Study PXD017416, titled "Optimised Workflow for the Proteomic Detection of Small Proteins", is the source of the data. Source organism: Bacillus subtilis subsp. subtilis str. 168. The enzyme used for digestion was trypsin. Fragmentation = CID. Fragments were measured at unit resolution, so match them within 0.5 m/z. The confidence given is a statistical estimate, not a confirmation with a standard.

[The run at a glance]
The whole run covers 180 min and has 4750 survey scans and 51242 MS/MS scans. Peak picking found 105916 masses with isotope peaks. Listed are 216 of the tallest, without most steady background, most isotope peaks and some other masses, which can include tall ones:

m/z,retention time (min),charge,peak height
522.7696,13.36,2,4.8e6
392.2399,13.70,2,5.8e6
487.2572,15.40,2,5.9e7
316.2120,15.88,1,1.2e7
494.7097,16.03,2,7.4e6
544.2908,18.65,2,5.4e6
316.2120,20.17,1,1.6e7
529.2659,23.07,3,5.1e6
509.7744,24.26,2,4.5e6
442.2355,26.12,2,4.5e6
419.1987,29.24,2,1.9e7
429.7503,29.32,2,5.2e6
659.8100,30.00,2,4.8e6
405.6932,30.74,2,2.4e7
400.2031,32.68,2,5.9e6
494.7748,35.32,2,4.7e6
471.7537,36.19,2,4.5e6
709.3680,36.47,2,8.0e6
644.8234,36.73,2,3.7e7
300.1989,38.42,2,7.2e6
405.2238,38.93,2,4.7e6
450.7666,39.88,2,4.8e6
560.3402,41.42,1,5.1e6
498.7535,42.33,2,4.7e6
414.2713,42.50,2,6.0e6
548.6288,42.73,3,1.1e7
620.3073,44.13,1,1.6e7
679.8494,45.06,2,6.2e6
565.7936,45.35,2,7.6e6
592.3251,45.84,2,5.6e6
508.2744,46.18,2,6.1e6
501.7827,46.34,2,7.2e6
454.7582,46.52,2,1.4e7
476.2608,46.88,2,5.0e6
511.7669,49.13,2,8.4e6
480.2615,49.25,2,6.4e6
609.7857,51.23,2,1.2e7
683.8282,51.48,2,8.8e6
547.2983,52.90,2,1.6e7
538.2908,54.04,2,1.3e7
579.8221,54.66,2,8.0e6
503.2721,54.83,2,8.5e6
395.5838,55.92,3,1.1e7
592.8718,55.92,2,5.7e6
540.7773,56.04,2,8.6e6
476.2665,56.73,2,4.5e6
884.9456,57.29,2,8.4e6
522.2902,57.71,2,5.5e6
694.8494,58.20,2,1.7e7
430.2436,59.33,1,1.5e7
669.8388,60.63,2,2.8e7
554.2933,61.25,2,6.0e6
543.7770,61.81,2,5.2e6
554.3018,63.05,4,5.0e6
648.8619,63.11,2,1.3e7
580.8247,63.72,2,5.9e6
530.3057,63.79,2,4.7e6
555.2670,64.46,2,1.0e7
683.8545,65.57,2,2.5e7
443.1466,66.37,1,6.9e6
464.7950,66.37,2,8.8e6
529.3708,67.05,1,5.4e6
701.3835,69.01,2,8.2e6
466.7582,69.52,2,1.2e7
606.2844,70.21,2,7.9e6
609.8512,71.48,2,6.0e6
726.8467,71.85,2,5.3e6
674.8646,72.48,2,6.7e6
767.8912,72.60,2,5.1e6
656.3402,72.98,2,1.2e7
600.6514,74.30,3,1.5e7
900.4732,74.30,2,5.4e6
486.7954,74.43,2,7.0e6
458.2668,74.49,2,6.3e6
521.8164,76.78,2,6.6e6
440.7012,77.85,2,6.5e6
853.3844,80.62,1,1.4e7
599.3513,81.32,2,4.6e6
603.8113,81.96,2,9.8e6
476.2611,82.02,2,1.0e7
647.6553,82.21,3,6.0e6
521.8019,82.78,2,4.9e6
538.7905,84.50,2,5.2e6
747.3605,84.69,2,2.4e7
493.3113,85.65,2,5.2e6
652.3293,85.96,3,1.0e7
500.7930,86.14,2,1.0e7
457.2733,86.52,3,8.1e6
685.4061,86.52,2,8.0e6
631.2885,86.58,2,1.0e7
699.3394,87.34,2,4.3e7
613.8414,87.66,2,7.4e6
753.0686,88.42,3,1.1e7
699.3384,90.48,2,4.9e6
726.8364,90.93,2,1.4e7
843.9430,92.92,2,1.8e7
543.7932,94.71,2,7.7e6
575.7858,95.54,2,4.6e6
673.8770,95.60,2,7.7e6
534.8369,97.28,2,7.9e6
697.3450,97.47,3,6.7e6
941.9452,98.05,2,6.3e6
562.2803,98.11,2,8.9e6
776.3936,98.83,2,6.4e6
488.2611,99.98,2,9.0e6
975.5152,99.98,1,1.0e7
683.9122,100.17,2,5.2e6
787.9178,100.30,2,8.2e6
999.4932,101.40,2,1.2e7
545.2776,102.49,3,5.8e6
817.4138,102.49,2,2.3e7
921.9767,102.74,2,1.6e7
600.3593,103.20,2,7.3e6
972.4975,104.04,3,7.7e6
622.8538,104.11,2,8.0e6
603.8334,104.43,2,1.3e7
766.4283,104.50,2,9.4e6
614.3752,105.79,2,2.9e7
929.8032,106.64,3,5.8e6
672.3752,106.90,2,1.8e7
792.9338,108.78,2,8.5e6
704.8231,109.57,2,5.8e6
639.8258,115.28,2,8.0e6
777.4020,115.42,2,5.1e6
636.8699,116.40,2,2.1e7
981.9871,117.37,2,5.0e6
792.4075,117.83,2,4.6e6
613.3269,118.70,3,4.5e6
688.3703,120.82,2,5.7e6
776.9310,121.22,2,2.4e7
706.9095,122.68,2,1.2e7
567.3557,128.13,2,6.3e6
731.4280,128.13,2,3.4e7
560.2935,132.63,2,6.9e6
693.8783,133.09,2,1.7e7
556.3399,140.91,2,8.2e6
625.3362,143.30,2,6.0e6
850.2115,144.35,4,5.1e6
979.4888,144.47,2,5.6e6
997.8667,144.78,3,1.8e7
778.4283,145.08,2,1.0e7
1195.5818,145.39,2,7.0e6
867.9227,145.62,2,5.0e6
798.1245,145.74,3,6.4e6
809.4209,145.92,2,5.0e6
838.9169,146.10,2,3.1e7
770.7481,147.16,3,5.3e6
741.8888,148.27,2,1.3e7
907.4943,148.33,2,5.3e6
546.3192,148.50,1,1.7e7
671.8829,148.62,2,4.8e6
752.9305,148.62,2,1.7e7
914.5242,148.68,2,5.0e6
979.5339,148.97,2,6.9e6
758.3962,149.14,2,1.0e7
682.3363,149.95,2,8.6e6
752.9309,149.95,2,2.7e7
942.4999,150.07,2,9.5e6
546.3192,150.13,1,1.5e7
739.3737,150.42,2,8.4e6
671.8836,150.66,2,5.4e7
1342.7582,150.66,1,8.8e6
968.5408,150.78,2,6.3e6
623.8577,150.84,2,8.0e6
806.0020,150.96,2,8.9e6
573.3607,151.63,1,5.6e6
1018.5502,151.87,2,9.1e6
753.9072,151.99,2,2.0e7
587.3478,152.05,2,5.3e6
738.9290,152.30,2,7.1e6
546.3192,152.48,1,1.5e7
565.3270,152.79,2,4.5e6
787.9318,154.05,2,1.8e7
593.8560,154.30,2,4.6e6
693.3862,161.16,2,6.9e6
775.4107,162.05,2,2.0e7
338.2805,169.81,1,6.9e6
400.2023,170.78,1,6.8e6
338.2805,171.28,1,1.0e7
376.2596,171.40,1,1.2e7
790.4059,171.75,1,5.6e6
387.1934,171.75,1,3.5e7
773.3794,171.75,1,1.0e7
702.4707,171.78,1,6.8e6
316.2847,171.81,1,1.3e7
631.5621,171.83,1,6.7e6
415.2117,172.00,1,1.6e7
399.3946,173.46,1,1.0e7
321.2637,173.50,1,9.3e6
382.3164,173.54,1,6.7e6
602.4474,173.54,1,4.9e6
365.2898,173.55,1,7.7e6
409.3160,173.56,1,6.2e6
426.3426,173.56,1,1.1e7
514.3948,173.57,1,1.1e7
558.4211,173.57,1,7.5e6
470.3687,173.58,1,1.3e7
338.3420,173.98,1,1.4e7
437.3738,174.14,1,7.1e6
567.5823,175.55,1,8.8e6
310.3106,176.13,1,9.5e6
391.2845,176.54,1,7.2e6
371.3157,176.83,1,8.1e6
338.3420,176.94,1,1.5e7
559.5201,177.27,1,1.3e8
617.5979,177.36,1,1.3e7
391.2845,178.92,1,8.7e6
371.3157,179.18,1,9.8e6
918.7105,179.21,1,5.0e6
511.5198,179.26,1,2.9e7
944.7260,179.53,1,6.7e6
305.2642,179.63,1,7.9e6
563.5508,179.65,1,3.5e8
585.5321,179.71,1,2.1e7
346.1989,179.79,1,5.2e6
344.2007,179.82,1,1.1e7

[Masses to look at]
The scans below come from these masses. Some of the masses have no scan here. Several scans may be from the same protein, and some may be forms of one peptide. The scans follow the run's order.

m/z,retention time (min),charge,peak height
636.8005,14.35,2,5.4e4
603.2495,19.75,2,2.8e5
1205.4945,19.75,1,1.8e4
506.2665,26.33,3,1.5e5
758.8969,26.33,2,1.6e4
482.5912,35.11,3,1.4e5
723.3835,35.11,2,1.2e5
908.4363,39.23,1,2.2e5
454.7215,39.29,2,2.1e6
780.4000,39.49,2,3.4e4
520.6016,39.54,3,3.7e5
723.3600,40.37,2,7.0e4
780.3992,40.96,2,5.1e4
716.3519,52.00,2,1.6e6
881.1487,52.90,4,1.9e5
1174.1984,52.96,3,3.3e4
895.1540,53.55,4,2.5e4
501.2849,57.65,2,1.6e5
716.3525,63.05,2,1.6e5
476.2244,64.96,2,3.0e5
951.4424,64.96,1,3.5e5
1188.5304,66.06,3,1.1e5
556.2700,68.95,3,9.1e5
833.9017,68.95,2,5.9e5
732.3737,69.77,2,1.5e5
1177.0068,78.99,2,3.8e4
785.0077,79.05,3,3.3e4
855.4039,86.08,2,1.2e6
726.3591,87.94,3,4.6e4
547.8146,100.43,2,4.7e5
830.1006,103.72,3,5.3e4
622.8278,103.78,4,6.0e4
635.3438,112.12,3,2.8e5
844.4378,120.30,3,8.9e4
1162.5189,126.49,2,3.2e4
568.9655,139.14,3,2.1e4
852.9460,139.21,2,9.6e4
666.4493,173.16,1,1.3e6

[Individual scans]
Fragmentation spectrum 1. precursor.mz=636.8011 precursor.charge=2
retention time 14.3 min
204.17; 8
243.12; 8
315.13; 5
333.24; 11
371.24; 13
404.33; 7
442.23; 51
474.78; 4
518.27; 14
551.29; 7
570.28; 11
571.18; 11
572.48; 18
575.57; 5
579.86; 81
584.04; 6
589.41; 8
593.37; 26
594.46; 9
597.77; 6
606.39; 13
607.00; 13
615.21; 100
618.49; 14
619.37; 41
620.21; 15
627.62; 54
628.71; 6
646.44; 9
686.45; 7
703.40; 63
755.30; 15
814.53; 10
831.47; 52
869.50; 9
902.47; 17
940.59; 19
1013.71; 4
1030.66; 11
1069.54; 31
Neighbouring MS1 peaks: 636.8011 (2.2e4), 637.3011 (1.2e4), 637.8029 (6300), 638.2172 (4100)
Marked peaks: 204.17 (y2 +GK); 333.24 (y3 +E); 404.33 (y4 +A); 518.27 (y5 +N); 589.41 (y6 +A); 646.44 (y7 +G); 703.40 (y8 +G); 831.47 (y9 +Q); 902.47 (y10 +A); 1030.66 (y11 +Q); 579.86 (y12(2+) +Q); 243.12 (b2 +(+43.01)-AQ); 371.24 (b3 +Q); 442.23 (b4 +A); 570.28 (b5 +Q); 755.30 (b8 +GGA); 869.50 (b9 +N); 940.59 (b10 +A); 1069.54 (b11 +E); 686.45 (y8-17); 814.53 (y9-17); 627.62 (prec-18(2+))
Leading candidate: (+43.01)-AQQAQGGANAEGK
How sure: high, 90%

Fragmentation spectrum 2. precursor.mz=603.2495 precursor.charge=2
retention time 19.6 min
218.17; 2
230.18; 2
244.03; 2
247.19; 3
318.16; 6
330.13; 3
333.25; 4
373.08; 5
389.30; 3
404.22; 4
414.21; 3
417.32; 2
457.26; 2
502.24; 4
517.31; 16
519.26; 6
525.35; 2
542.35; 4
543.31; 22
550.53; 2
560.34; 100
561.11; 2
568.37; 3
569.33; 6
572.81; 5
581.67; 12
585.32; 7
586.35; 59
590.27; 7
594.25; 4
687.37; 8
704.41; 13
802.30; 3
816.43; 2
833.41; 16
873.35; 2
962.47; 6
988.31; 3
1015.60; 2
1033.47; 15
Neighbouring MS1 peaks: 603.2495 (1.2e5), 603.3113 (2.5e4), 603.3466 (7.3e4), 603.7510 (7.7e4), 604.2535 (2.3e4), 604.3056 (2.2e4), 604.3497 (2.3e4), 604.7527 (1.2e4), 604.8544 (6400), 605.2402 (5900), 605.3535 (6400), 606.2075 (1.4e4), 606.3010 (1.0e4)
Marked peaks: 218.17 (y2 +AK); 333.25 (y3 +D); 404.22 (y4 +A); 519.26 (y5 +D); 590.27 (y6 +A); 704.41 (y7 +N); 833.41 (y8 +E); 962.47 (y9 +E); 1033.47 (y10 +A); 517.31 (y10(2+)); 244.03 (b2 +(+43.01)-EA); 373.08 (b3 +E); 802.30 (b7); 873.35 (b8 +A); 988.31 (b9 +D); 816.43 (y8-17); 1015.60 (y10-18); 687.37 (b6 or y7-17); 594.25 (prec-18(2+))
Leading candidate: (+43.01)-EAEENADADAK
How sure: high, 90%

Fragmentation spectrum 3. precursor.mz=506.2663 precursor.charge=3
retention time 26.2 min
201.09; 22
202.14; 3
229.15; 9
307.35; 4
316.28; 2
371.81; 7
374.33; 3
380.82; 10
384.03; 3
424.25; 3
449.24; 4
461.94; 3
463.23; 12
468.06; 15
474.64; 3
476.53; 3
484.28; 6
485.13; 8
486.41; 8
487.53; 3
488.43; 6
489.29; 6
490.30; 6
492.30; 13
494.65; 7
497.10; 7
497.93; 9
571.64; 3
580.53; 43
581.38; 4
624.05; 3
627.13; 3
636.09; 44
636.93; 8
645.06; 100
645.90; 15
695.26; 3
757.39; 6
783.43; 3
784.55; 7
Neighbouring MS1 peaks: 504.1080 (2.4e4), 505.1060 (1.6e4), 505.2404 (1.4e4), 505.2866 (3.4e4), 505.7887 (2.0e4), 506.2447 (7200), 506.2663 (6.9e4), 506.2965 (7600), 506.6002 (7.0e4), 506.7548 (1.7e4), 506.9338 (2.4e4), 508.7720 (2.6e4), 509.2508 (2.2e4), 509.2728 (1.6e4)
Marked peaks: 374.33 (y3 +VKK); 380.82 (y6(2+) +EEQ); 580.53 (y10(2+)); 645.06 (y11(2+) +E); 468.06 (y12(3+) +L); 229.15 (b2 +DL); 757.39 (b7); 484.28 (y4-18); 636.09 (y11-18(2+)); 201.09 (a2)
Leading candidate: DLEGKVDEEQVKK
How sure: very high, 99%

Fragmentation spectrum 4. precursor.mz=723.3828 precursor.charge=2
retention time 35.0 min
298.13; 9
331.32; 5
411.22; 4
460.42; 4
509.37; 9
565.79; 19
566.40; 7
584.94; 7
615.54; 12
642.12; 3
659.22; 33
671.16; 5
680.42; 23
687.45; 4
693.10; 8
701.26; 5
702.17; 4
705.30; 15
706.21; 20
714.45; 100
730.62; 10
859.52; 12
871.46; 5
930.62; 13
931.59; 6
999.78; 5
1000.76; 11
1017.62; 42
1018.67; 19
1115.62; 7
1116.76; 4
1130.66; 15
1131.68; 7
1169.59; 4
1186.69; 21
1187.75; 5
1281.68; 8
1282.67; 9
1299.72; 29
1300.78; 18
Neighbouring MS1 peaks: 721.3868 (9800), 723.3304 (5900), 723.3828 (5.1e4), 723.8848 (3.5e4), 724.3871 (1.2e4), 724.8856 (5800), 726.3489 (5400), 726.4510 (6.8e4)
Marked peaks: 331.32 (y3 +AIK); 460.42 (y4 +E); 730.62 (y6 +NR); 859.52 (y7 +E); 930.62 (y8 +A); 1017.62 (y9 +S); 509.37 (y9(2+)); 1130.66 (y10 +I); 565.79 (y10(2+)); 615.54 (y11(2+) +V); 659.22 (y12(2+) +S); 1115.62 (b10); 1186.69 (b11 +A); 1299.72 (b12 +I); 298.13 (b3-18); 411.22 (b4-18); 1169.59 (b11-17); 1281.68 (b12-18); 1282.67 (b12-17); 714.45 (prec-18(2+)); 931.59 (y8 M+1); 1018.67 (y9 M+1); 1116.76 (b10 M+1); 1131.68 (y10 M+1); 1187.75 (b11 M+1); 1300.78 (b12 M+1)
Leading candidate: ESVISAENREAIK
How sure: very high, 99%

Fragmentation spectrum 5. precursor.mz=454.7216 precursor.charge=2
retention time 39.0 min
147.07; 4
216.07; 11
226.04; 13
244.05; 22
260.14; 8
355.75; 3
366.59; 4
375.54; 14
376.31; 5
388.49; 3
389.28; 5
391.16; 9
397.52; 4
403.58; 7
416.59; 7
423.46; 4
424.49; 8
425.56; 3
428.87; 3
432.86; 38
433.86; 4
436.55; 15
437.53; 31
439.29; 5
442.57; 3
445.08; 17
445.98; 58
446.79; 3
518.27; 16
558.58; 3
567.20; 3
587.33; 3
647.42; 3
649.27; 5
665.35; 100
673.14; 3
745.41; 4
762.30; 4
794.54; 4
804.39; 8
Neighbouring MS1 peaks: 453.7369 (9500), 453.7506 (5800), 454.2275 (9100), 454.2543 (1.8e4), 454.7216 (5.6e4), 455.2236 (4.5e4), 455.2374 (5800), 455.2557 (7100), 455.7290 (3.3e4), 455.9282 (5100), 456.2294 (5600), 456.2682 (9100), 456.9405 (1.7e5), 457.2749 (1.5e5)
Marked peaks: 147.07 (y1 +K); 260.14 (y2 +I); 389.28 (y3 +E); 518.27 (y4 +E); 665.35 (y5 +F); 794.54 (y6 +E); 244.05 (b2 +NE); 391.16 (b3 +F); 649.27 (b5 +EE); 762.30 (b6 +I); 647.42 (y5-18); 226.04 (b2-18); 216.07 (a2); 445.98 (prec-18(2+))
Leading candidate: NEFEEIK
How sure: very high, 99%

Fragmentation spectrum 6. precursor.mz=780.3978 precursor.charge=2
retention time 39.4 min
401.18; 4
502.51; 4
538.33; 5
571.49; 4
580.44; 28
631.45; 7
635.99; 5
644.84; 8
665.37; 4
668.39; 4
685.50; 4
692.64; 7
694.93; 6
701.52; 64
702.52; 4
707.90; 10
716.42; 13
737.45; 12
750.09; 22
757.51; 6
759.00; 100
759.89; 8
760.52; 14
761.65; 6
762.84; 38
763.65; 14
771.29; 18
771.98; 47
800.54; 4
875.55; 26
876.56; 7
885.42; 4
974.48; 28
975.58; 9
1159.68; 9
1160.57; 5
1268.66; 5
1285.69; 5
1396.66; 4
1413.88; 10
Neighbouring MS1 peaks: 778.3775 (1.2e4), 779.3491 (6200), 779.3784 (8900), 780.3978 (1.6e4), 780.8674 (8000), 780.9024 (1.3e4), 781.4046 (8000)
Compared with scan 3, this peptide measures about 43.00 Da heavier. The peaks in common include scan 3's y10(2+) and y11(2+). Moved by the same mass: scan 3's b7 to 800.54.
Marked peaks: 502.51 (y4); 631.45 (y5 +E); 760.52 (y6 +E); 875.55 (y7 +D); 974.48 (y8 +V); 1159.68 (y10 +GK); 580.44 (y10(2+)); 644.84 (y11(2+) +E); 701.52 (y12(2+) +L); 401.18 (b3 +(+43.01)-DLE); 685.50 (b6 +GKV); 800.54 (b7 +D); 1285.69 (b11); 1413.88 (b12 +K); 571.49 (y10-18(2+)); 635.99 (y11-18(2+)); 692.64 (y12-18(2+)); 668.39 (b6-17); 1268.66 (b11-17); 1396.66 (b12-17); 771.29 (prec-18(2+)); 761.65 (y6 M+1); 876.56 (y7 M+1); 975.58 (y8 M+1); 1160.57 (y10 M+1)
Leading candidate: (+43.01)-DLEGKVDEEQVKK
How sure: high, 85%
Other candidates: none of these (very low, 15%)

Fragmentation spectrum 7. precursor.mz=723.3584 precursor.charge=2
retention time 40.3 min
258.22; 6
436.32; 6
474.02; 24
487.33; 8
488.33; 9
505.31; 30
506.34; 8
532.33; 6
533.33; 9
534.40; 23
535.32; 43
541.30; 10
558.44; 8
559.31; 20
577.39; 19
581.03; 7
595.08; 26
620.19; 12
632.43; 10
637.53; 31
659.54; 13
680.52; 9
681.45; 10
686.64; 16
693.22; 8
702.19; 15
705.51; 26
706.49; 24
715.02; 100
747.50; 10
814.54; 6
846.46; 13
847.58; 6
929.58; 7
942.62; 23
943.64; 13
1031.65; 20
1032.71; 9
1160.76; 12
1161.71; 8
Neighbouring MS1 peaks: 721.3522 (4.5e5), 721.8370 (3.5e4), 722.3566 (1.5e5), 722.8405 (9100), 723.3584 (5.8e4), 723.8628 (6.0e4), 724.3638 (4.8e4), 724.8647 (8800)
Marked peaks: 632.43 (y5); 747.50 (y6 +D); 846.46 (y7 +V); 1031.65 (y9 +GK); 1160.76 (y10 +E); 581.03 (y10(2+)); 637.53 (y11(2+) +L); 814.54 (b7); 681.45 (b6-18); 258.22 (a2); 847.58 (y7 M+1); 1032.71 (y9 M+1); 1161.71 (y10 M+1)
Leading candidate: (+57.02)-DLEGKVDEEQVK
How sure: high, 85%
Other candidates: none of these (very low, 15%)

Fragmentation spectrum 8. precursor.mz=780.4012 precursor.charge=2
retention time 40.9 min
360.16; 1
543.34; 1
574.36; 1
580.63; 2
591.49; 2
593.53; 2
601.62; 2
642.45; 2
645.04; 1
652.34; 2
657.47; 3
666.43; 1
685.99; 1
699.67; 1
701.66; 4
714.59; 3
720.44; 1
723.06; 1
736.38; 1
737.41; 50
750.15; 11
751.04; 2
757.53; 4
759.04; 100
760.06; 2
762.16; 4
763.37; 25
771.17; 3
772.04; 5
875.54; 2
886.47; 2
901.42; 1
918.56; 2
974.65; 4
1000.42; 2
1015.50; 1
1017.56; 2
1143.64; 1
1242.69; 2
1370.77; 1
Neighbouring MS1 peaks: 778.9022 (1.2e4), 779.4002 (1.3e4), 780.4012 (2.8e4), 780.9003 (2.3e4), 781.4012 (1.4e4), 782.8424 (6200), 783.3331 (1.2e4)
Marked peaks: none
Leading candidate: unidentified

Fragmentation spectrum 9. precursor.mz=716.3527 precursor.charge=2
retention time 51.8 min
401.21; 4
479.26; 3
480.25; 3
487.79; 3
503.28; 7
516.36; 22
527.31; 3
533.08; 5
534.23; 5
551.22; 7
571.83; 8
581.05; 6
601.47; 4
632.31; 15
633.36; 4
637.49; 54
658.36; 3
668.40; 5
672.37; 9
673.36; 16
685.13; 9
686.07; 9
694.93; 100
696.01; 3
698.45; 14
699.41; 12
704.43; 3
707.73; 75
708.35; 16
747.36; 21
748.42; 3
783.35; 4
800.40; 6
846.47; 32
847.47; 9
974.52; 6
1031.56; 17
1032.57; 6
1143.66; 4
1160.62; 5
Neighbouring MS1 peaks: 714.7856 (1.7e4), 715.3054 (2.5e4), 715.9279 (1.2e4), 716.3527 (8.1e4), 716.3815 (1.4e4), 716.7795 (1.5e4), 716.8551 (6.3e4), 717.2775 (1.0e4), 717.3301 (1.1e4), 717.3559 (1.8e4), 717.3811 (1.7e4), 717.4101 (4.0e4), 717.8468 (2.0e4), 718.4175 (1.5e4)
Compared with scan 7, the neutral mass is about 14.01 Da lighter. The peaks in common include that scan's y5, y6, y7, y9, y10, y10(2+) and y11(2+). Shifted by that mass: that scan's b7 to 800.40.
Marked peaks: 503.28 (y4); 632.31 (y5 +E); 747.36 (y6 +D); 846.47 (y7 +V); 974.52 (y8 +K); 487.79 (y8(2+)); 1031.56 (y9 +G); 516.36 (y9(2+)); 1160.62 (y10 +E); 581.05 (y10(2+)); 637.49 (y11(2+) +L); 401.21 (b3 +(+43.01)-DLE); 800.40 (b7); 571.83 (y10-18(2+)); 668.40 (b6-17); 783.35 (b7-17); 707.73 (prec-18(2+)); 633.36 (y5 M+1); 748.42 (y6 M+1); 847.47 (y7 M+1); 1032.57 (y9 M+1)
Leading candidate: (+43.01)-DLEGKVDEEQVK
How sure: high, 85%
Other candidates: none of these (very low, 15%)

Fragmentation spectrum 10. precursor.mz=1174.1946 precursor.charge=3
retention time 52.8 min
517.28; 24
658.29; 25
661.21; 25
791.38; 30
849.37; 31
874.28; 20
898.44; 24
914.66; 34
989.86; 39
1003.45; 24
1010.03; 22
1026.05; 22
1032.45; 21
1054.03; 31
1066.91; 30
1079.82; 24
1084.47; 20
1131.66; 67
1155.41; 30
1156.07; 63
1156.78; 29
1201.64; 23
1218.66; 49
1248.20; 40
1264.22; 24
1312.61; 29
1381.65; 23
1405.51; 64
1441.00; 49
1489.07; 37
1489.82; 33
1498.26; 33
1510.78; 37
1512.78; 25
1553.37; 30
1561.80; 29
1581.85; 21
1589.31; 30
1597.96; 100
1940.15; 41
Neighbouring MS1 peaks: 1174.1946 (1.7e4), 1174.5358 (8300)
Marked peaks: 517.28 (y4); 1218.66 (y10); 1381.65 (y11 +Y); 1510.78 (y12 +E); 1581.85 (y13 +A); 791.38 (y13(2+)); 898.44 (y15(2+) +VD); 1155.41 (y20(2+)); 1248.20 (y22(2+) +GK); 1312.61 (y23(2+) +E); 1405.51 (y25(2+) +NA); 1441.00 (y26(2+) +A); 1561.80 (y29(2+) +QGG); 1512.78 (b16); 1940.15 (b20); 1201.64 (y10-17)
Leading candidate: AQQAQGGANAEGKADDNVVDAEYEEVNDDQNKK
How sure: high, 90%

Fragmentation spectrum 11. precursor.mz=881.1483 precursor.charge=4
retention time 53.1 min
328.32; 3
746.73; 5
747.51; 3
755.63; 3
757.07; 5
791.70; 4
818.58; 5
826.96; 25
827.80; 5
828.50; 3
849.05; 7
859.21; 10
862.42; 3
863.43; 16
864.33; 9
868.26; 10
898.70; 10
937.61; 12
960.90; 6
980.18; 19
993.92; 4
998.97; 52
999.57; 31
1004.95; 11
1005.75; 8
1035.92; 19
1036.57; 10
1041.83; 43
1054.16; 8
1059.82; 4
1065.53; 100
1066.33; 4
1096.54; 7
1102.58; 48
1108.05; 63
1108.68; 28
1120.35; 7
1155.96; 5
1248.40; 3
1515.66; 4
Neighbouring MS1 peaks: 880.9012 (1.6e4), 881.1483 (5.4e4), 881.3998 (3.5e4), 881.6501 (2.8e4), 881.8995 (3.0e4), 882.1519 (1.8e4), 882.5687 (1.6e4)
Marked peaks: 791.70 (y13(2+)); 849.05 (y14(2+) +D); 898.70 (y15(2+) +V); 1004.95 (y17(2+) +NV); 1120.35 (y19(2+) +DD); 1155.96 (y20(2+) +A); 1248.40 (y22(2+) +GK); 960.90 (y26(3+)); 980.18 (y27(3+) +G); 998.97 (y28(3+) +G); 1041.83 (y29(3+) +Q); 1108.05 (y31(3+) +QA); 328.32 (b3 +AQQ); 757.07 (b16(2+)); 863.43 (b18(2+) +NV); 1035.92 (y29-17(3+) or y29-18(3+)); 1065.53 (y30(3+) or b12-18)
Leading candidate: AQQAQGGANAEGKADDNVVDAEYEEVNDDQNKK with an M+1 precursor
How sure: moderate, 80%
Other candidates: AQQAQGGANAEGKADDNVVDAEYEEVN(+0.98)DDQNKK (very low, 5%); none of these (very low, 15%)

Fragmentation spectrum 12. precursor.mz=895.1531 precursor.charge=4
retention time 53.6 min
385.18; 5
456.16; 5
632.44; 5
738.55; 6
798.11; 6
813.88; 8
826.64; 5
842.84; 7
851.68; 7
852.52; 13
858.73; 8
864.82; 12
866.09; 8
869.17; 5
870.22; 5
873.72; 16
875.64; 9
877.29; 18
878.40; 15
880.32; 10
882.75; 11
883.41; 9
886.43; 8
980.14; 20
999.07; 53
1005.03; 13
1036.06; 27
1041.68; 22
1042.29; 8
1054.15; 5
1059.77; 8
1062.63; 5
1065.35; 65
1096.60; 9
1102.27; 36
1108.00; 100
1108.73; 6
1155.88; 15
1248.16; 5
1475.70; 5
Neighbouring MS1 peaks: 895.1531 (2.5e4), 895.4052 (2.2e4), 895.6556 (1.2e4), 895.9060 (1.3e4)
Marked peaks: 1005.03 (y17(2+)); 1062.63 (y18(2+) +D); 1155.88 (y20(2+) +AD); 1248.16 (y22(2+) +GK); 875.64 (y23(3+) +E); 980.14 (y27(3+)); 1041.68 (y29(3+) +QG); 1065.35 (y30(3+) +A); 1108.00 (y31(3+) +Q); 385.18 (b3 +(+57.02)-AQQ); 456.16 (b4 +A); 883.41 (b9); 842.84 (b17(2+)); 882.75 (b18-18(2+)); 999.07 (b20(2+) or y28(3+))
Leading candidate: (+57.02)-AQQAQGGANAEGKADDNVVDAEYEEVNDDQNKK
How sure: very low, 35%
Other candidates: none of these (moderate, 65%)

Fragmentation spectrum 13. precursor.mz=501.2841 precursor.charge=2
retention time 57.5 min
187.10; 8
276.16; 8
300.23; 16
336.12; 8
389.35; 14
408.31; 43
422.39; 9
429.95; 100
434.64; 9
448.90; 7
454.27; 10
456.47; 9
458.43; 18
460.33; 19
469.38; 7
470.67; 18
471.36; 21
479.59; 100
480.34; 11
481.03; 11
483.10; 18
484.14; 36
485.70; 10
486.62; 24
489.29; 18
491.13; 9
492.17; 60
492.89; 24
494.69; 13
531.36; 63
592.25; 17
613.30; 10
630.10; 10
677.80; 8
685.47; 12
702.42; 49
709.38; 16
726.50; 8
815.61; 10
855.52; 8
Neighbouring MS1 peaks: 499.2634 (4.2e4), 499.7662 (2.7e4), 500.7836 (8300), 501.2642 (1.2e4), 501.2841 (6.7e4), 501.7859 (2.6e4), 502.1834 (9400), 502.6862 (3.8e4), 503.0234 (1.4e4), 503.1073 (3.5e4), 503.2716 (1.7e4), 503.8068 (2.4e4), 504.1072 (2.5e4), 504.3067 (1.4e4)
Marked peaks: 276.16 (y2 +EK); 389.35 (y3 +I); 460.33 (y4 +A); 531.36 (y5 +A); 702.42 (y6 +K(+43.01)); 815.61 (y7 +L); 408.31 (y7(2+)); 187.10 (b2 +DA); 300.23 (b3 +L); 471.36 (b4 +K(+43.01)); 613.30 (b6 +AA); 726.50 (b7 +I); 855.52 (b8 +E); 685.47 (y6-17); 454.27 (b4-17); 709.38 (b7-17); 492.17 (prec-18(2+))
Leading candidate: DALK(+43.01)AAIEK
How sure: high, 90%

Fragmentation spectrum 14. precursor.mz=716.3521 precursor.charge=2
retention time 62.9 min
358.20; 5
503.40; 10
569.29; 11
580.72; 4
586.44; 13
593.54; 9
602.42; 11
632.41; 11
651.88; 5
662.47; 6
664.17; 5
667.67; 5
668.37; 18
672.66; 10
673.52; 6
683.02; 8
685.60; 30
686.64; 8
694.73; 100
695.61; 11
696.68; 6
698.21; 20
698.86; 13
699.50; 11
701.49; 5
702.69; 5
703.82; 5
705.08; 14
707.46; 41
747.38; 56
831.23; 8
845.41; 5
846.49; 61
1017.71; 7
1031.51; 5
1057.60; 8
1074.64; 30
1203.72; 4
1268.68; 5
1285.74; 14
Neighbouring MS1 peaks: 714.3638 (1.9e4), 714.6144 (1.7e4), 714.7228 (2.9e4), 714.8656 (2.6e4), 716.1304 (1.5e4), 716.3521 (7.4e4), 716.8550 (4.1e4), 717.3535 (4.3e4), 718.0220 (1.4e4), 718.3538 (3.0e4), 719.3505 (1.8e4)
Same precursor as scan 9, but 11 min later. A modification may sit on another residue here, which would move the fragments between the two sites. Shared peaks include scan 9's y4, y5, y6 and y7.
Marked peaks: 503.40 (y4); 632.41 (y5 +E); 747.38 (y6 +D); 846.49 (y7 +V); 1017.71 (y8 +K(+43.01)); 1074.64 (y9 +G); 1203.72 (y10 +E); 602.42 (y10(2+)); 358.20 (b3 +DLE); 586.44 (b5 +GK(+43.01)); 685.60 (b6 +V); 1285.74 (b11); 1057.60 (y9-17); 593.54 (y10-18(2+)); 569.29 (b5-17); 668.37 (b6-17); 1268.68 (b11-17); 707.46 (prec-18(2+)); 686.64 (b6 M+1)
Leading candidate: DLEGK(+43.01)VDEEQVK
How sure: high, 90%

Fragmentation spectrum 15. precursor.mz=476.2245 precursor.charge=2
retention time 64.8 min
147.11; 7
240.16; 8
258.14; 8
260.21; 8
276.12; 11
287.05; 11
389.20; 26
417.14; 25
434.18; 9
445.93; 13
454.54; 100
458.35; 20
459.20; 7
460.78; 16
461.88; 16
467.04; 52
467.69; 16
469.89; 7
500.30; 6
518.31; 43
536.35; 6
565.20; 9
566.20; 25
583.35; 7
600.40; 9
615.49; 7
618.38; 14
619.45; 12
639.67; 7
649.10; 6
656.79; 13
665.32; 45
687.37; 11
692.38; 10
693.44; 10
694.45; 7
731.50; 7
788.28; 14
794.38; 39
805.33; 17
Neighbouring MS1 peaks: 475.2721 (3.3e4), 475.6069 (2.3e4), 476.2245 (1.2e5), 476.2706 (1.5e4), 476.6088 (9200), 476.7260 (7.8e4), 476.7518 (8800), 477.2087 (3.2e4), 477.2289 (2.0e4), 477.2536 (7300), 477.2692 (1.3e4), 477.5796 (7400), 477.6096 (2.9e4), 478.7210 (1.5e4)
Relative to scan 5, this peptide measures about 43.01 Da heavier. Shared peaks include scan 5's y1, y2, y3, y4, y5 and y6. Moved by the same mass: that scan's b2 to 287.05, b3 to 434.18, b5 to 692.38, b6 to 805.33.
Marked peaks: 147.11 (y1 +K); 260.21 (y2 +I); 389.20 (y3 +E); 518.31 (y4 +E); 665.32 (y5 +F); 794.38 (y6 +E); 287.05 (b2 +(+43.01)-NE); 434.18 (b3 +F); 692.38 (b5 +EE); 805.33 (b6 +I); 500.30 (y4-18); 417.14 (b3-17); 788.28 (b6-17); 467.04 (prec-18(2+))
Leading candidate: (+43.01)-NEFEEIK
How sure: high, 85%
Other candidates: none of these (very low, 15%)

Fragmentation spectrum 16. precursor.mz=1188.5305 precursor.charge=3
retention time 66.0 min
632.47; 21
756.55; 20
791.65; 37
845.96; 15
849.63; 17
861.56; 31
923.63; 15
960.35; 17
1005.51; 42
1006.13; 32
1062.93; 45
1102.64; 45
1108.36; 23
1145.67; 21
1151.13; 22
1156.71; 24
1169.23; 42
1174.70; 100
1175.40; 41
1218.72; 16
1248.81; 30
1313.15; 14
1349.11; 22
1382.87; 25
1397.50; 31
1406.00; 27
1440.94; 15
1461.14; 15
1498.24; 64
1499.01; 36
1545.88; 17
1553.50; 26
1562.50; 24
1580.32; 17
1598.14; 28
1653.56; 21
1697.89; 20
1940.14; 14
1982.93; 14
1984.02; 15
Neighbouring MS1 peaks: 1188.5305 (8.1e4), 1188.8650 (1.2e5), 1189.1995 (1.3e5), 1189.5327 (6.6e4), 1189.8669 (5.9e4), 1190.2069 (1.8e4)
Marked peaks: 861.56 (y7); 960.35 (y8 +V); 1218.72 (y10 +EE); 791.65 (y13(2+) +AEY); 1062.93 (y18(2+)); 1440.94 (y26(2+)); 1982.93 (b20); 632.47 (y5 or y16(3+)); 1984.02 (b20 M+1)
Leading candidate: (+43.01)-AQQAQGGANAEGKADDNVVDAEYEEVNDDQNKK
How sure: very low, 30%
Other candidates: none of these (moderate, 70%)

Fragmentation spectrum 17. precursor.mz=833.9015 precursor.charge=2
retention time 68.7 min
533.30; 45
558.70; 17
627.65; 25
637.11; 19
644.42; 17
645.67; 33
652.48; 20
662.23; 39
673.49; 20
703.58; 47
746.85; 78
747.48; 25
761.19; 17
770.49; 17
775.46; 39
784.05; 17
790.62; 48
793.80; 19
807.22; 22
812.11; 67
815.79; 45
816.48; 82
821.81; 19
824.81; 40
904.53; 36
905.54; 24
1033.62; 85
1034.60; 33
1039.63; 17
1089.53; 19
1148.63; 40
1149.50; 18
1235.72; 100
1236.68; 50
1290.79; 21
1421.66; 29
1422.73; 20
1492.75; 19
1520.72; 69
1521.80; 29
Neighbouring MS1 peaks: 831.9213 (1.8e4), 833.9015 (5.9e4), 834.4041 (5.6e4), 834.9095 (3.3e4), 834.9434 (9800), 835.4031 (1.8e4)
Marked peaks: 533.30 (y4); 662.23 (y5 +E); 775.46 (y6 +I); 904.53 (y7 +E); 1033.62 (y8 +E); 1148.63 (y9 +D); 1235.72 (y10 +S); 703.58 (y12(2+) +GL); 1492.75 (y13 +S); 746.85 (y13(2+)); 790.62 (y14(2+) +S); 1421.66 (b13); 1520.72 (b14 +V); 644.42 (y5-18); 824.81 (prec-18(2+)); 905.54 (y7 M+1); 1034.60 (y8 M+1); 1149.50 (y9 M+1); 1236.68 (y10 M+1); 1422.73 (b13 M+1); 1521.80 (b14 M+1)
Leading candidate: SSSGLSDEEIERMVK
How sure: very high, 99%

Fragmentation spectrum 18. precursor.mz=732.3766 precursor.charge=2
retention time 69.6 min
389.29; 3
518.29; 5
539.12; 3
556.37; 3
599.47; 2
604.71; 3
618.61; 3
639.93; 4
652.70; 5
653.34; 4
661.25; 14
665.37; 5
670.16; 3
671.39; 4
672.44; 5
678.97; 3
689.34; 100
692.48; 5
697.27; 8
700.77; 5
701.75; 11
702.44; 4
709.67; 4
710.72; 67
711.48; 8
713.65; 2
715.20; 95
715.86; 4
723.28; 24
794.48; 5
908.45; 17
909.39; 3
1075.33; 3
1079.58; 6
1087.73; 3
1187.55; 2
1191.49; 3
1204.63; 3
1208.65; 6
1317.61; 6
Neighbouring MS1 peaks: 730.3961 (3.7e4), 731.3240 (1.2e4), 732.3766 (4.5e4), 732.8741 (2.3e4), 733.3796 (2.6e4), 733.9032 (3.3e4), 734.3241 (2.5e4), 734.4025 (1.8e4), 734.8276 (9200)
Compared with scan 15, the neutral mass is about 512.30 Da heavier. Shared peaks include scan 15's y3, y4, y5 and y6. Shifted by that mass: that scan's b5 to 1204.63 (b10 here), b6 to 1317.61 (b11 here).
Marked peaks: 389.29 (y3 +EIK); 518.29 (y4 +E); 665.37 (y5 +F); 794.48 (y6 +E); 908.45 (y7 +N); 1079.58 (y8 +K(+43.01)); 1208.65 (y9 +E); 604.71 (y9(2+)); 661.25 (y10(2+) +I); 697.27 (y11(2+) +A); 556.37 (b5); 1204.63 (b10); 1317.61 (b11 +I); 1191.49 (y9-17); 653.34 (b6-17); 1187.55 (b10-17); 723.28 (prec-18(2+)); 909.39 (y7 M+1)
Leading candidate: AAIEK(+43.01)NEFEEIK
How sure: high, 90%

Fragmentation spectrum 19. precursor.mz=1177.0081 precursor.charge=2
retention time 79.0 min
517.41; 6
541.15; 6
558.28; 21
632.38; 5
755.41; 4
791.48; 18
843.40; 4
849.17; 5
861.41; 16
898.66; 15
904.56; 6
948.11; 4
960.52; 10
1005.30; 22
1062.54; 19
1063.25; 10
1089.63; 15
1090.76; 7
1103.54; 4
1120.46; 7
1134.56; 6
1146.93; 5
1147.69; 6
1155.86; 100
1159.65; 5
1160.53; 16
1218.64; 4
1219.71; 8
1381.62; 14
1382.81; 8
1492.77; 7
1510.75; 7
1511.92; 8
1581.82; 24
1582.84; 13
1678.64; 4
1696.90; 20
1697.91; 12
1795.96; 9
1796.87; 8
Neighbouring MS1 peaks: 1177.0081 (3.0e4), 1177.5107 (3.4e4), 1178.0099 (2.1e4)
Relative to scan 10, this peptide measures about 1167.56 Da lighter. Shared peaks include that scan's y4, y10, y11, y12, y13, y13(2+) and y15(2+).
Marked peaks: 517.41 (y4); 632.38 (y5 +D); 861.41 (y7 +ND); 960.52 (y8 +V); 1089.63 (y9 +E); 1218.64 (y10 +E); 1381.62 (y11 +Y); 1510.75 (y12 +E); 1581.82 (y13 +A); 791.48 (y13(2+)); 1696.90 (y14 +D); 849.17 (y14(2+)); 1795.96 (y15 +V); 898.66 (y15(2+)); 948.11 (y16(2+) +V); 1005.30 (y17(2+) +N); 1062.54 (y18(2+) +D); 1120.46 (y19(2+) +D); 558.28 (b5); 1678.64 (y14-18); 541.15 (b5-17); 755.41 (b7-17); 1090.76 (y9 M+1); 1382.81 (y11 M+1); 1511.92 (y12 M+1); 1582.84 (y13 M+1); 1697.91 (y14 M+1); 1796.87 (y15 M+1)
Leading candidate: (+43.01)-ADDNVVDAEYEEVNDDQNKK
How sure: high, 85%
Other candidates: none of these (very low, 15%)

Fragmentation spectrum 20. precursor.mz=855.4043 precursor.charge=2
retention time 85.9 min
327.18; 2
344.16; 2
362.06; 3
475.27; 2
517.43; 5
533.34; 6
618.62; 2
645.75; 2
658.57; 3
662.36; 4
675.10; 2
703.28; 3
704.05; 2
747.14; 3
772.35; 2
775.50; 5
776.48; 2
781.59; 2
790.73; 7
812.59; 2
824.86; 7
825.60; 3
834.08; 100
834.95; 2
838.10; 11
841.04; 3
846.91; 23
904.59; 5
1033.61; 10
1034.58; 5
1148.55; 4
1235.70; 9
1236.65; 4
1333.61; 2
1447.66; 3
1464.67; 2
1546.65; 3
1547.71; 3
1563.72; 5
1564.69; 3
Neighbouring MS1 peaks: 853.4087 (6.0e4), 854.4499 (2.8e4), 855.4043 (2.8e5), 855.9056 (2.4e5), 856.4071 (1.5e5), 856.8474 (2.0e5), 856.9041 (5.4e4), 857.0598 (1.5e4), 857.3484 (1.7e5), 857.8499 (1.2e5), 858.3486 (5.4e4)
Compared with scan 17, the neutral mass is about 43.01 Da heavier. The peaks in common include that scan's y5, y6, y7, y8, y9, y10, y12(2+) and y13(2+). Shifted by that mass: that scan's b13 to 1464.67, b14 to 1563.72.
Marked peaks: 533.34 (y4); 662.36 (y5 +E); 775.50 (y6 +I); 904.59 (y7 +E); 1033.61 (y8 +E); 517.43 (y8(2+)); 1148.55 (y9 +D); 1235.70 (y10 +S); 703.28 (y12(2+) +GL); 747.14 (y13(2+) +S); 362.06 (b4); 475.27 (b5 +L); 1333.61 (b12); 1464.67 (b13 +M); 1563.72 (b14 +V); 344.16 (b4-18); 1447.66 (b13-17); 1546.65 (b14-17); 776.48 (y6 M+1); 1034.58 (y8 M+1); 1236.65 (y10 M+1); 1547.71 (b14-17 M+1); 1564.69 (b14 M+1)
Leading candidate: (+43.01)-SSSGLSDEEIERMVK
How sure: high, 90%

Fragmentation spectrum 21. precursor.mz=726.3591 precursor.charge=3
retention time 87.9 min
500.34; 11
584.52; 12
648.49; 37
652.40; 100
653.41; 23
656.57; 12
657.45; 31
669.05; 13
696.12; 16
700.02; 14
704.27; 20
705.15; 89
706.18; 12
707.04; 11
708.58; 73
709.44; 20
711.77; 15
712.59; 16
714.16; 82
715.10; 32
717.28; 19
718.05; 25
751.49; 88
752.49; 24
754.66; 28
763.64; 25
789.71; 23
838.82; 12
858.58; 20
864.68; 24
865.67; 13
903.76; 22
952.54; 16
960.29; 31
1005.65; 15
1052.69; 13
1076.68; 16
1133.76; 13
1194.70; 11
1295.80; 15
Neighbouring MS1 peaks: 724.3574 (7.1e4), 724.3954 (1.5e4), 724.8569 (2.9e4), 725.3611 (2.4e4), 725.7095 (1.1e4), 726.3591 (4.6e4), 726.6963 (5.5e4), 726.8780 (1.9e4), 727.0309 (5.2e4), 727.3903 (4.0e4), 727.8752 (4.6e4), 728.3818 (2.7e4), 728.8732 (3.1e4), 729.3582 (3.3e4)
Marked peaks: 652.40 (y5); 751.49 (y6 +V); 864.68 (y7 +L); 711.77 (y12(2+)); 789.71 (y13(2+) +R); 838.82 (y14(2+) +V); 903.76 (y15(2+) +E); 960.29 (y16(2+) +I); 500.34 (b8(2+)); 657.45 (b11(2+) +ADQ); 714.16 (b12(2+) +L); 763.64 (b13(2+) +V); 584.52 (b10-18(2+)); 648.49 (b11-18(2+)); 705.15 (b12-18(2+)); 754.66 (b13-18(2+)); 653.41 (y5 M+1); 752.49 (y6 M+1); 865.67 (y7 M+1)
Leading candidate: EEIEVRNEADQLVFQTEK
How sure: very high, 99%

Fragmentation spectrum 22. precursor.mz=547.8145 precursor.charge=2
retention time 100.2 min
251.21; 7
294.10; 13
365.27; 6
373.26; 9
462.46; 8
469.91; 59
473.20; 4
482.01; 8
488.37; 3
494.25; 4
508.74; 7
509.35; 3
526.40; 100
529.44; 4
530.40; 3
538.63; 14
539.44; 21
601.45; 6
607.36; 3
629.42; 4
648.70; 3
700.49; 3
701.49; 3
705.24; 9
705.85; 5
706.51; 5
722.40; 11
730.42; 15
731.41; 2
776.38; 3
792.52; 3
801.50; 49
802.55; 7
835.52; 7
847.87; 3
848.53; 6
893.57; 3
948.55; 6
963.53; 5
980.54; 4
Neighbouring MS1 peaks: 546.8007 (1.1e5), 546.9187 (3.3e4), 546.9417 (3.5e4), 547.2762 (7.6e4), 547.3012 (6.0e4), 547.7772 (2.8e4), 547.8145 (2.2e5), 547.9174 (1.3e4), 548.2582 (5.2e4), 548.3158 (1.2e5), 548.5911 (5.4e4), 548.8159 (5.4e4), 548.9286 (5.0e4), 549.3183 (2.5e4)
Marked peaks: 373.26 (y3 +ILK); 488.37 (y4 +D); 601.45 (y5 +L); 730.42 (y6 +E); 801.50 (y7 +A); 469.91 (y8(2+) +H); 294.10 (b2 +(+43.01)-LH); 365.27 (b3 +A); 494.25 (b4 +E); 607.36 (b5 +L); 722.40 (b6 +D); 835.52 (b7 +I); 948.55 (b8 +L); 538.63 (prec-18(2+)); 731.41 (y6 M+1); 802.55 (y7 M+1)
Leading candidate: (+43.01)-LHAELDILK
How sure: high, 85%
Other candidates: none of these (very low, 15%)

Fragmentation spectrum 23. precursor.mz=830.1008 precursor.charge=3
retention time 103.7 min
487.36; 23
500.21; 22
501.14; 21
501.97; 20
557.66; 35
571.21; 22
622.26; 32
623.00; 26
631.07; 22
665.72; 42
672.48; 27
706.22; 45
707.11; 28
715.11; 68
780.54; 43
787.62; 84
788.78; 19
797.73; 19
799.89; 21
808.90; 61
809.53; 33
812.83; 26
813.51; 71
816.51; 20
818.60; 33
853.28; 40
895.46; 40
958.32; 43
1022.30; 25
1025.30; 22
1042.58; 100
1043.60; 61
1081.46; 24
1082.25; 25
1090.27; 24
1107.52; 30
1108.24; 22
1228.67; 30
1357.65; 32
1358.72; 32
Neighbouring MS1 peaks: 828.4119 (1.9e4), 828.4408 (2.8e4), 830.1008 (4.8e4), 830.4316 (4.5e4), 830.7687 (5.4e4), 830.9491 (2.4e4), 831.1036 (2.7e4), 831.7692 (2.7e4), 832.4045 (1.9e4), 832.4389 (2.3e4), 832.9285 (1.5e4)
Marked peaks: 780.54 (y7); 895.46 (y8 +D); 1042.58 (y9 +F); 1228.67 (y11 +SV); 1357.65 (y12 +E); 853.28 (y15(2+) +PHI); 958.32 (y17(2+) +PI); 1022.30 (y18(2+) +K); 1107.52 (y20(2+) +GI); 787.62 (y21(3+) +F); 631.07 (b11(2+)); 797.73 (b14(2+) +SVF); 1090.27 (b20(2+)); 715.11 (b13-18(2+)); 1043.60 (y9 M+1); 1358.72 (y12 M+1)
Leading candidate: QFGIKPIPHIESVFDGGENIYK
How sure: very high, 99%

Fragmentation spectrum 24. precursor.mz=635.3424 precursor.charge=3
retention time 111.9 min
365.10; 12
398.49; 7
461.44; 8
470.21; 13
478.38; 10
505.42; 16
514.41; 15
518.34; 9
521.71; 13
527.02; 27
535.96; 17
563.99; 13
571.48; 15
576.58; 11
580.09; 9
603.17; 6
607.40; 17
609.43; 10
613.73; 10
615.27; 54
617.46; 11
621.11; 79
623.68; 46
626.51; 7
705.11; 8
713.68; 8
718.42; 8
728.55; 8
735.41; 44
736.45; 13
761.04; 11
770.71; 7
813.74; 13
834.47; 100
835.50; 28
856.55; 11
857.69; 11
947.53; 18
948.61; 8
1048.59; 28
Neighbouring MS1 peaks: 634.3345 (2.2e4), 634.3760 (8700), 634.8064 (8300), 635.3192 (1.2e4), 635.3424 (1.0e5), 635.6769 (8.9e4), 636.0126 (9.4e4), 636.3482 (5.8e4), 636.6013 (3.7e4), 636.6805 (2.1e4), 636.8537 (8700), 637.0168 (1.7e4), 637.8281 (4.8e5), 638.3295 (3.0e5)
Marked peaks: 478.38 (y4); 607.40 (y5 +E); 735.41 (y6 +Q); 834.47 (y7 +V); 947.53 (y8 +I); 1048.59 (y9 +T); 615.27 (b5); 728.55 (b6 +L); 856.55 (b7 +Q); 535.96 (b9(2+) +TI); 770.71 (b13(2+)); 718.42 (y6-17); 527.02 (b9-18(2+)); 576.58 (b10-18(2+)); 705.11 (b12-18(2+)); 365.10 (y3 or b6(2+)); 736.45 (y6 M+1); 835.50 (y7 M+1); 948.61 (y8 M+1)
Leading candidate: (+43.01)-AKKDELQTIVQELSMK
How sure: low, 40%
Other candidates: AKK(+43.01)DELQTIVQELSMK (very low, 25%); AK(+43.01)KDELQTIVQELSMK (very low, 20%); none of these (very low, 15%)

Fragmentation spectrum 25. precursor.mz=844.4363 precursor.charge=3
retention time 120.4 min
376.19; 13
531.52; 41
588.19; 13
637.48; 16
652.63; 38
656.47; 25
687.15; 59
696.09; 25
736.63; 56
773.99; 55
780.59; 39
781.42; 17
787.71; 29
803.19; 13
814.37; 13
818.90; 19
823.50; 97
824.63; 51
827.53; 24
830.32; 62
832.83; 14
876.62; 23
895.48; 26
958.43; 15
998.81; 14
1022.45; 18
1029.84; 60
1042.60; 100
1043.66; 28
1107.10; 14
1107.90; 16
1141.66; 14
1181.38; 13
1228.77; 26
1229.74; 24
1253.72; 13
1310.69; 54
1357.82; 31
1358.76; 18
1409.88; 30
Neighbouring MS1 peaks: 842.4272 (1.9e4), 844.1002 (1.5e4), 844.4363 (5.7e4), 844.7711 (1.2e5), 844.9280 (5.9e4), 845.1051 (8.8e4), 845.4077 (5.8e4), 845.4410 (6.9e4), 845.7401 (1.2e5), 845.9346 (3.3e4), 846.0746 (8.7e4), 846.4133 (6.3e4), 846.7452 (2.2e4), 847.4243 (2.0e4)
Relative to scan 23, this peptide measures about 43.01 Da heavier. Recurring here: scan 23's y8, y9, y11, y12, y17(2+), y18(2+), y20(2+) and y21(3+). Shifted by that mass, divided by the ion's charge: scan 23's b11(2+) to 652.63, b14(2+) to 818.90.
Marked peaks: 780.59 (y7); 895.48 (y8 +D); 1042.60 (y9 +F); 1141.66 (y10 +V); 1228.77 (y11 +S); 1357.82 (y12 +E); 958.43 (y17(2+)); 1022.45 (y18(2+) +K); 1107.10 (y20(2+) +GI); 787.71 (y21(3+) +F); 376.19 (b3 +(+43.01)-QFG); 827.53 (b7); 531.52 (b9(2+) +PH); 588.19 (b10(2+) +I); 652.63 (b11(2+) +E); 696.09 (b12(2+) +S); 818.90 (b14(2+) +VF); 876.62 (b15(2+) +D); 687.15 (b12-18(2+)); 781.42 (y7 M+1); 1229.74 (y11 M+1); 1358.76 (y12 M+1)
Leading candidate: (+43.01)-QFGIKPIPHIESVFDGGENIYK
How sure: high, 85%
Other candidates: none of these (very low, 15%)

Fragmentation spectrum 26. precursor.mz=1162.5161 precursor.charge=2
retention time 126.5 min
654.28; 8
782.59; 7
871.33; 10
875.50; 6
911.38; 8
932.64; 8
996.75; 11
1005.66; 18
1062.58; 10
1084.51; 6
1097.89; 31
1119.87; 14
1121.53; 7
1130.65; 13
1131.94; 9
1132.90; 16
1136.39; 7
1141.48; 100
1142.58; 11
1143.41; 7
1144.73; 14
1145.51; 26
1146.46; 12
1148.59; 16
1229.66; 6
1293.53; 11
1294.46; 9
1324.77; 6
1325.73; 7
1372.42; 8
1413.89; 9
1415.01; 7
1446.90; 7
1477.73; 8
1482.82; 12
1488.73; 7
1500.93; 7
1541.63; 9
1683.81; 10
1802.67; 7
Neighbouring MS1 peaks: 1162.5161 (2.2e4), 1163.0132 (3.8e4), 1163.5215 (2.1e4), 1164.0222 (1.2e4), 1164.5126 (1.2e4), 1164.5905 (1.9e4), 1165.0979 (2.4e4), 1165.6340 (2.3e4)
Marked peaks: 654.28 (y5); 782.59 (y7 +GA); 1324.77 (y11); 1097.89 (y19(2+))
Leading candidate: (+43.01)-SANPNEQTDDLWQGAMTQFK
How sure: very low, 30%
Other candidates: none of these (moderate, 70%)

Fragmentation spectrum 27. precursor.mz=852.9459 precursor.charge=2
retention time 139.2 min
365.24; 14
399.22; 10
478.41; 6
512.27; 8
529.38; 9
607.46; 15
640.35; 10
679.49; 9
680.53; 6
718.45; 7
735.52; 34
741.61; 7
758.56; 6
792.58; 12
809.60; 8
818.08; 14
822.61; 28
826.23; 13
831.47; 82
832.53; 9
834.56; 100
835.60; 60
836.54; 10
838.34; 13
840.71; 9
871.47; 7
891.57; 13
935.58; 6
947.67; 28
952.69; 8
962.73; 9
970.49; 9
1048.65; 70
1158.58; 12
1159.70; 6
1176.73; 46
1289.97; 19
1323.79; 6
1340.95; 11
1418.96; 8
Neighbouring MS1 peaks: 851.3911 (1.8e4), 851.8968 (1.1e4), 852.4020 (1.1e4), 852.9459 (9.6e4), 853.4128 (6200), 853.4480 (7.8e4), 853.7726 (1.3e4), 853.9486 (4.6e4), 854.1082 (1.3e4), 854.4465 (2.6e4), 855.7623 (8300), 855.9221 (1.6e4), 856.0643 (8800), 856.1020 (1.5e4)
Marked peaks: 365.24 (y3 +SMK); 478.41 (y4 +L); 607.46 (y5 +E); 735.52 (y6 +Q); 834.56 (y7 +V); 947.67 (y8 +I); 1048.65 (y9 +T); 1176.73 (y10 +Q); 1289.97 (y11 +L); 1418.96 (y12 +E); 529.38 (b4); 758.56 (b6 +QT); 871.47 (b7 +I); 970.49 (b8 +V); 1340.95 (b11 +QEL); 718.45 (y6-17); 399.22 (b3-17); 512.27 (b4-17); 640.35 (b5-17); 741.61 (b6-17); 952.69 (b8-18); 1323.79 (b11-17); 835.60 (y7 M+1)
Leading candidate: (+43.01)-KDELQTIVQELSMK
How sure: high, 85%
Other candidates: K(+43.01)DELQTIVQELSMK (very low, 5%)

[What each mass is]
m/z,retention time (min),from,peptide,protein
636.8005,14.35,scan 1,(+43.01)-AQQAQGGANAEGK,dnaK
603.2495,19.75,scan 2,(+43.01)-EAEENADADAK,dnaK
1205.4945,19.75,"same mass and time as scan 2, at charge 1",(+43.01)-EAEENADADAK,dnaK
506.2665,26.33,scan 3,DLEGKVDEEQVKK,dnaK
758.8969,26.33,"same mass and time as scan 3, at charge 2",DLEGKVDEEQVKK,dnaK
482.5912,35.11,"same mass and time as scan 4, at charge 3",ESVISAENREAIK,ywtE
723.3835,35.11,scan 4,ESVISAENREAIK,ywtE
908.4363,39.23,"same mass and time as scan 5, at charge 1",NEFEEIK,dnaK
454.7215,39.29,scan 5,NEFEEIK,dnaK
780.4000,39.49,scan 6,(+43.01)-DLEGKVDEEQVKK,dnaK
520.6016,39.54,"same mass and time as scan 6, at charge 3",(+43.01)-DLEGKVDEEQVKK,dnaK
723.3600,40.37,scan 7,(+57.02)-DLEGKVDEEQVK,dnaK
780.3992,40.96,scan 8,not assigned,-
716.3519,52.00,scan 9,(+43.01)-DLEGKVDEEQVK,dnaK
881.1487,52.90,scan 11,AQQAQGGANAEGKADDNVVDAEYEEVNDDQNKK with an M+1 precursor (modification uncertain),dnaK
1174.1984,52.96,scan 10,AQQAQGGANAEGKADDNVVDAEYEEVNDDQNKK,dnaK
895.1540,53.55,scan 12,(+57.02)-AQQAQGGANAEGKADDNVVDAEYEEVNDDQNKK (only a guess),"dnaK, if the peptide is right"
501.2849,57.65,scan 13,DALK(+43.01)AAIEK,dnaK
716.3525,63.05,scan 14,DLEGK(+43.01)VDEEQVK,dnaK
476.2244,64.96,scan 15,(+43.01)-NEFEEIK,dnaK
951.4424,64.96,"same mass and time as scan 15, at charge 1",(+43.01)-NEFEEIK,dnaK
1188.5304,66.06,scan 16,(+43.01)-AQQAQGGANAEGKADDNVVDAEYEEVNDDQNKK (only a guess),"dnaK, if the peptide is right"
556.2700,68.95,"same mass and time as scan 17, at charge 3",SSSGLSDEEIERMVK,dnaK
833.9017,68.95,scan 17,SSSGLSDEEIERMVK,dnaK
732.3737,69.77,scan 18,AAIEK(+43.01)NEFEEIK,dnaK
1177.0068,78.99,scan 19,(+43.01)-ADDNVVDAEYEEVNDDQNKK,dnaK
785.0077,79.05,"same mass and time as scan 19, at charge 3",(+43.01)-ADDNVVDAEYEEVNDDQNKK,dnaK
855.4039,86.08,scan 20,(+43.01)-SSSGLSDEEIERMVK,dnaK
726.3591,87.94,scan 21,EEIEVRNEADQLVFQTEK,dnaK
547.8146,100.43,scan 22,(+43.01)-LHAELDILK,ywtE
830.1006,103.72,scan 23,QFGIKPIPHIESVFDGGENIYK,ywtE
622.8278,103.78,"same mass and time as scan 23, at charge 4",QFGIKPIPHIESVFDGGENIYK,ywtE
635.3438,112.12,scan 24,(+43.01)-AKKDELQTIVQELSMK (site uncertain),dnaK
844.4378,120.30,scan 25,(+43.01)-QFGIKPIPHIESVFDGGENIYK,ywtE
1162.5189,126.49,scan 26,(+43.01)-SANPNEQTDDLWQGAMTQFK (only a guess),"ywtE, if the peptide is right"
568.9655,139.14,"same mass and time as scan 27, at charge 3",(+43.01)-KDELQTIVQELSMK (site uncertain),dnaK
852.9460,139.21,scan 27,(+43.01)-KDELQTIVQELSMK (site uncertain),dnaK
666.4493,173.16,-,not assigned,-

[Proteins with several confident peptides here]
- Scans 1, 2, 3, 5, 6, 7, 9, 10, 11, 13, 14, 15, 17, 18, 19, 20, 21, 24 and 27: 13 peptides of Chaperone protein DnaK (dnaK, P17820). These scans cover residues 473-498, 501-518, 522-534, 540-571 and 579-611 of its 611 residues. Scans 12 and 16 may belong here too.
- Scans 4, 22, 23 and 25: 3 peptides of 5-amino-6-(5-phospho-D-ribitylamino)uracil phosphatase YwtE (ywtE, P96741). These scans cover residues 16-28, 117-125 and 146-167 of its 286 residues. Scan 26 may belong here too.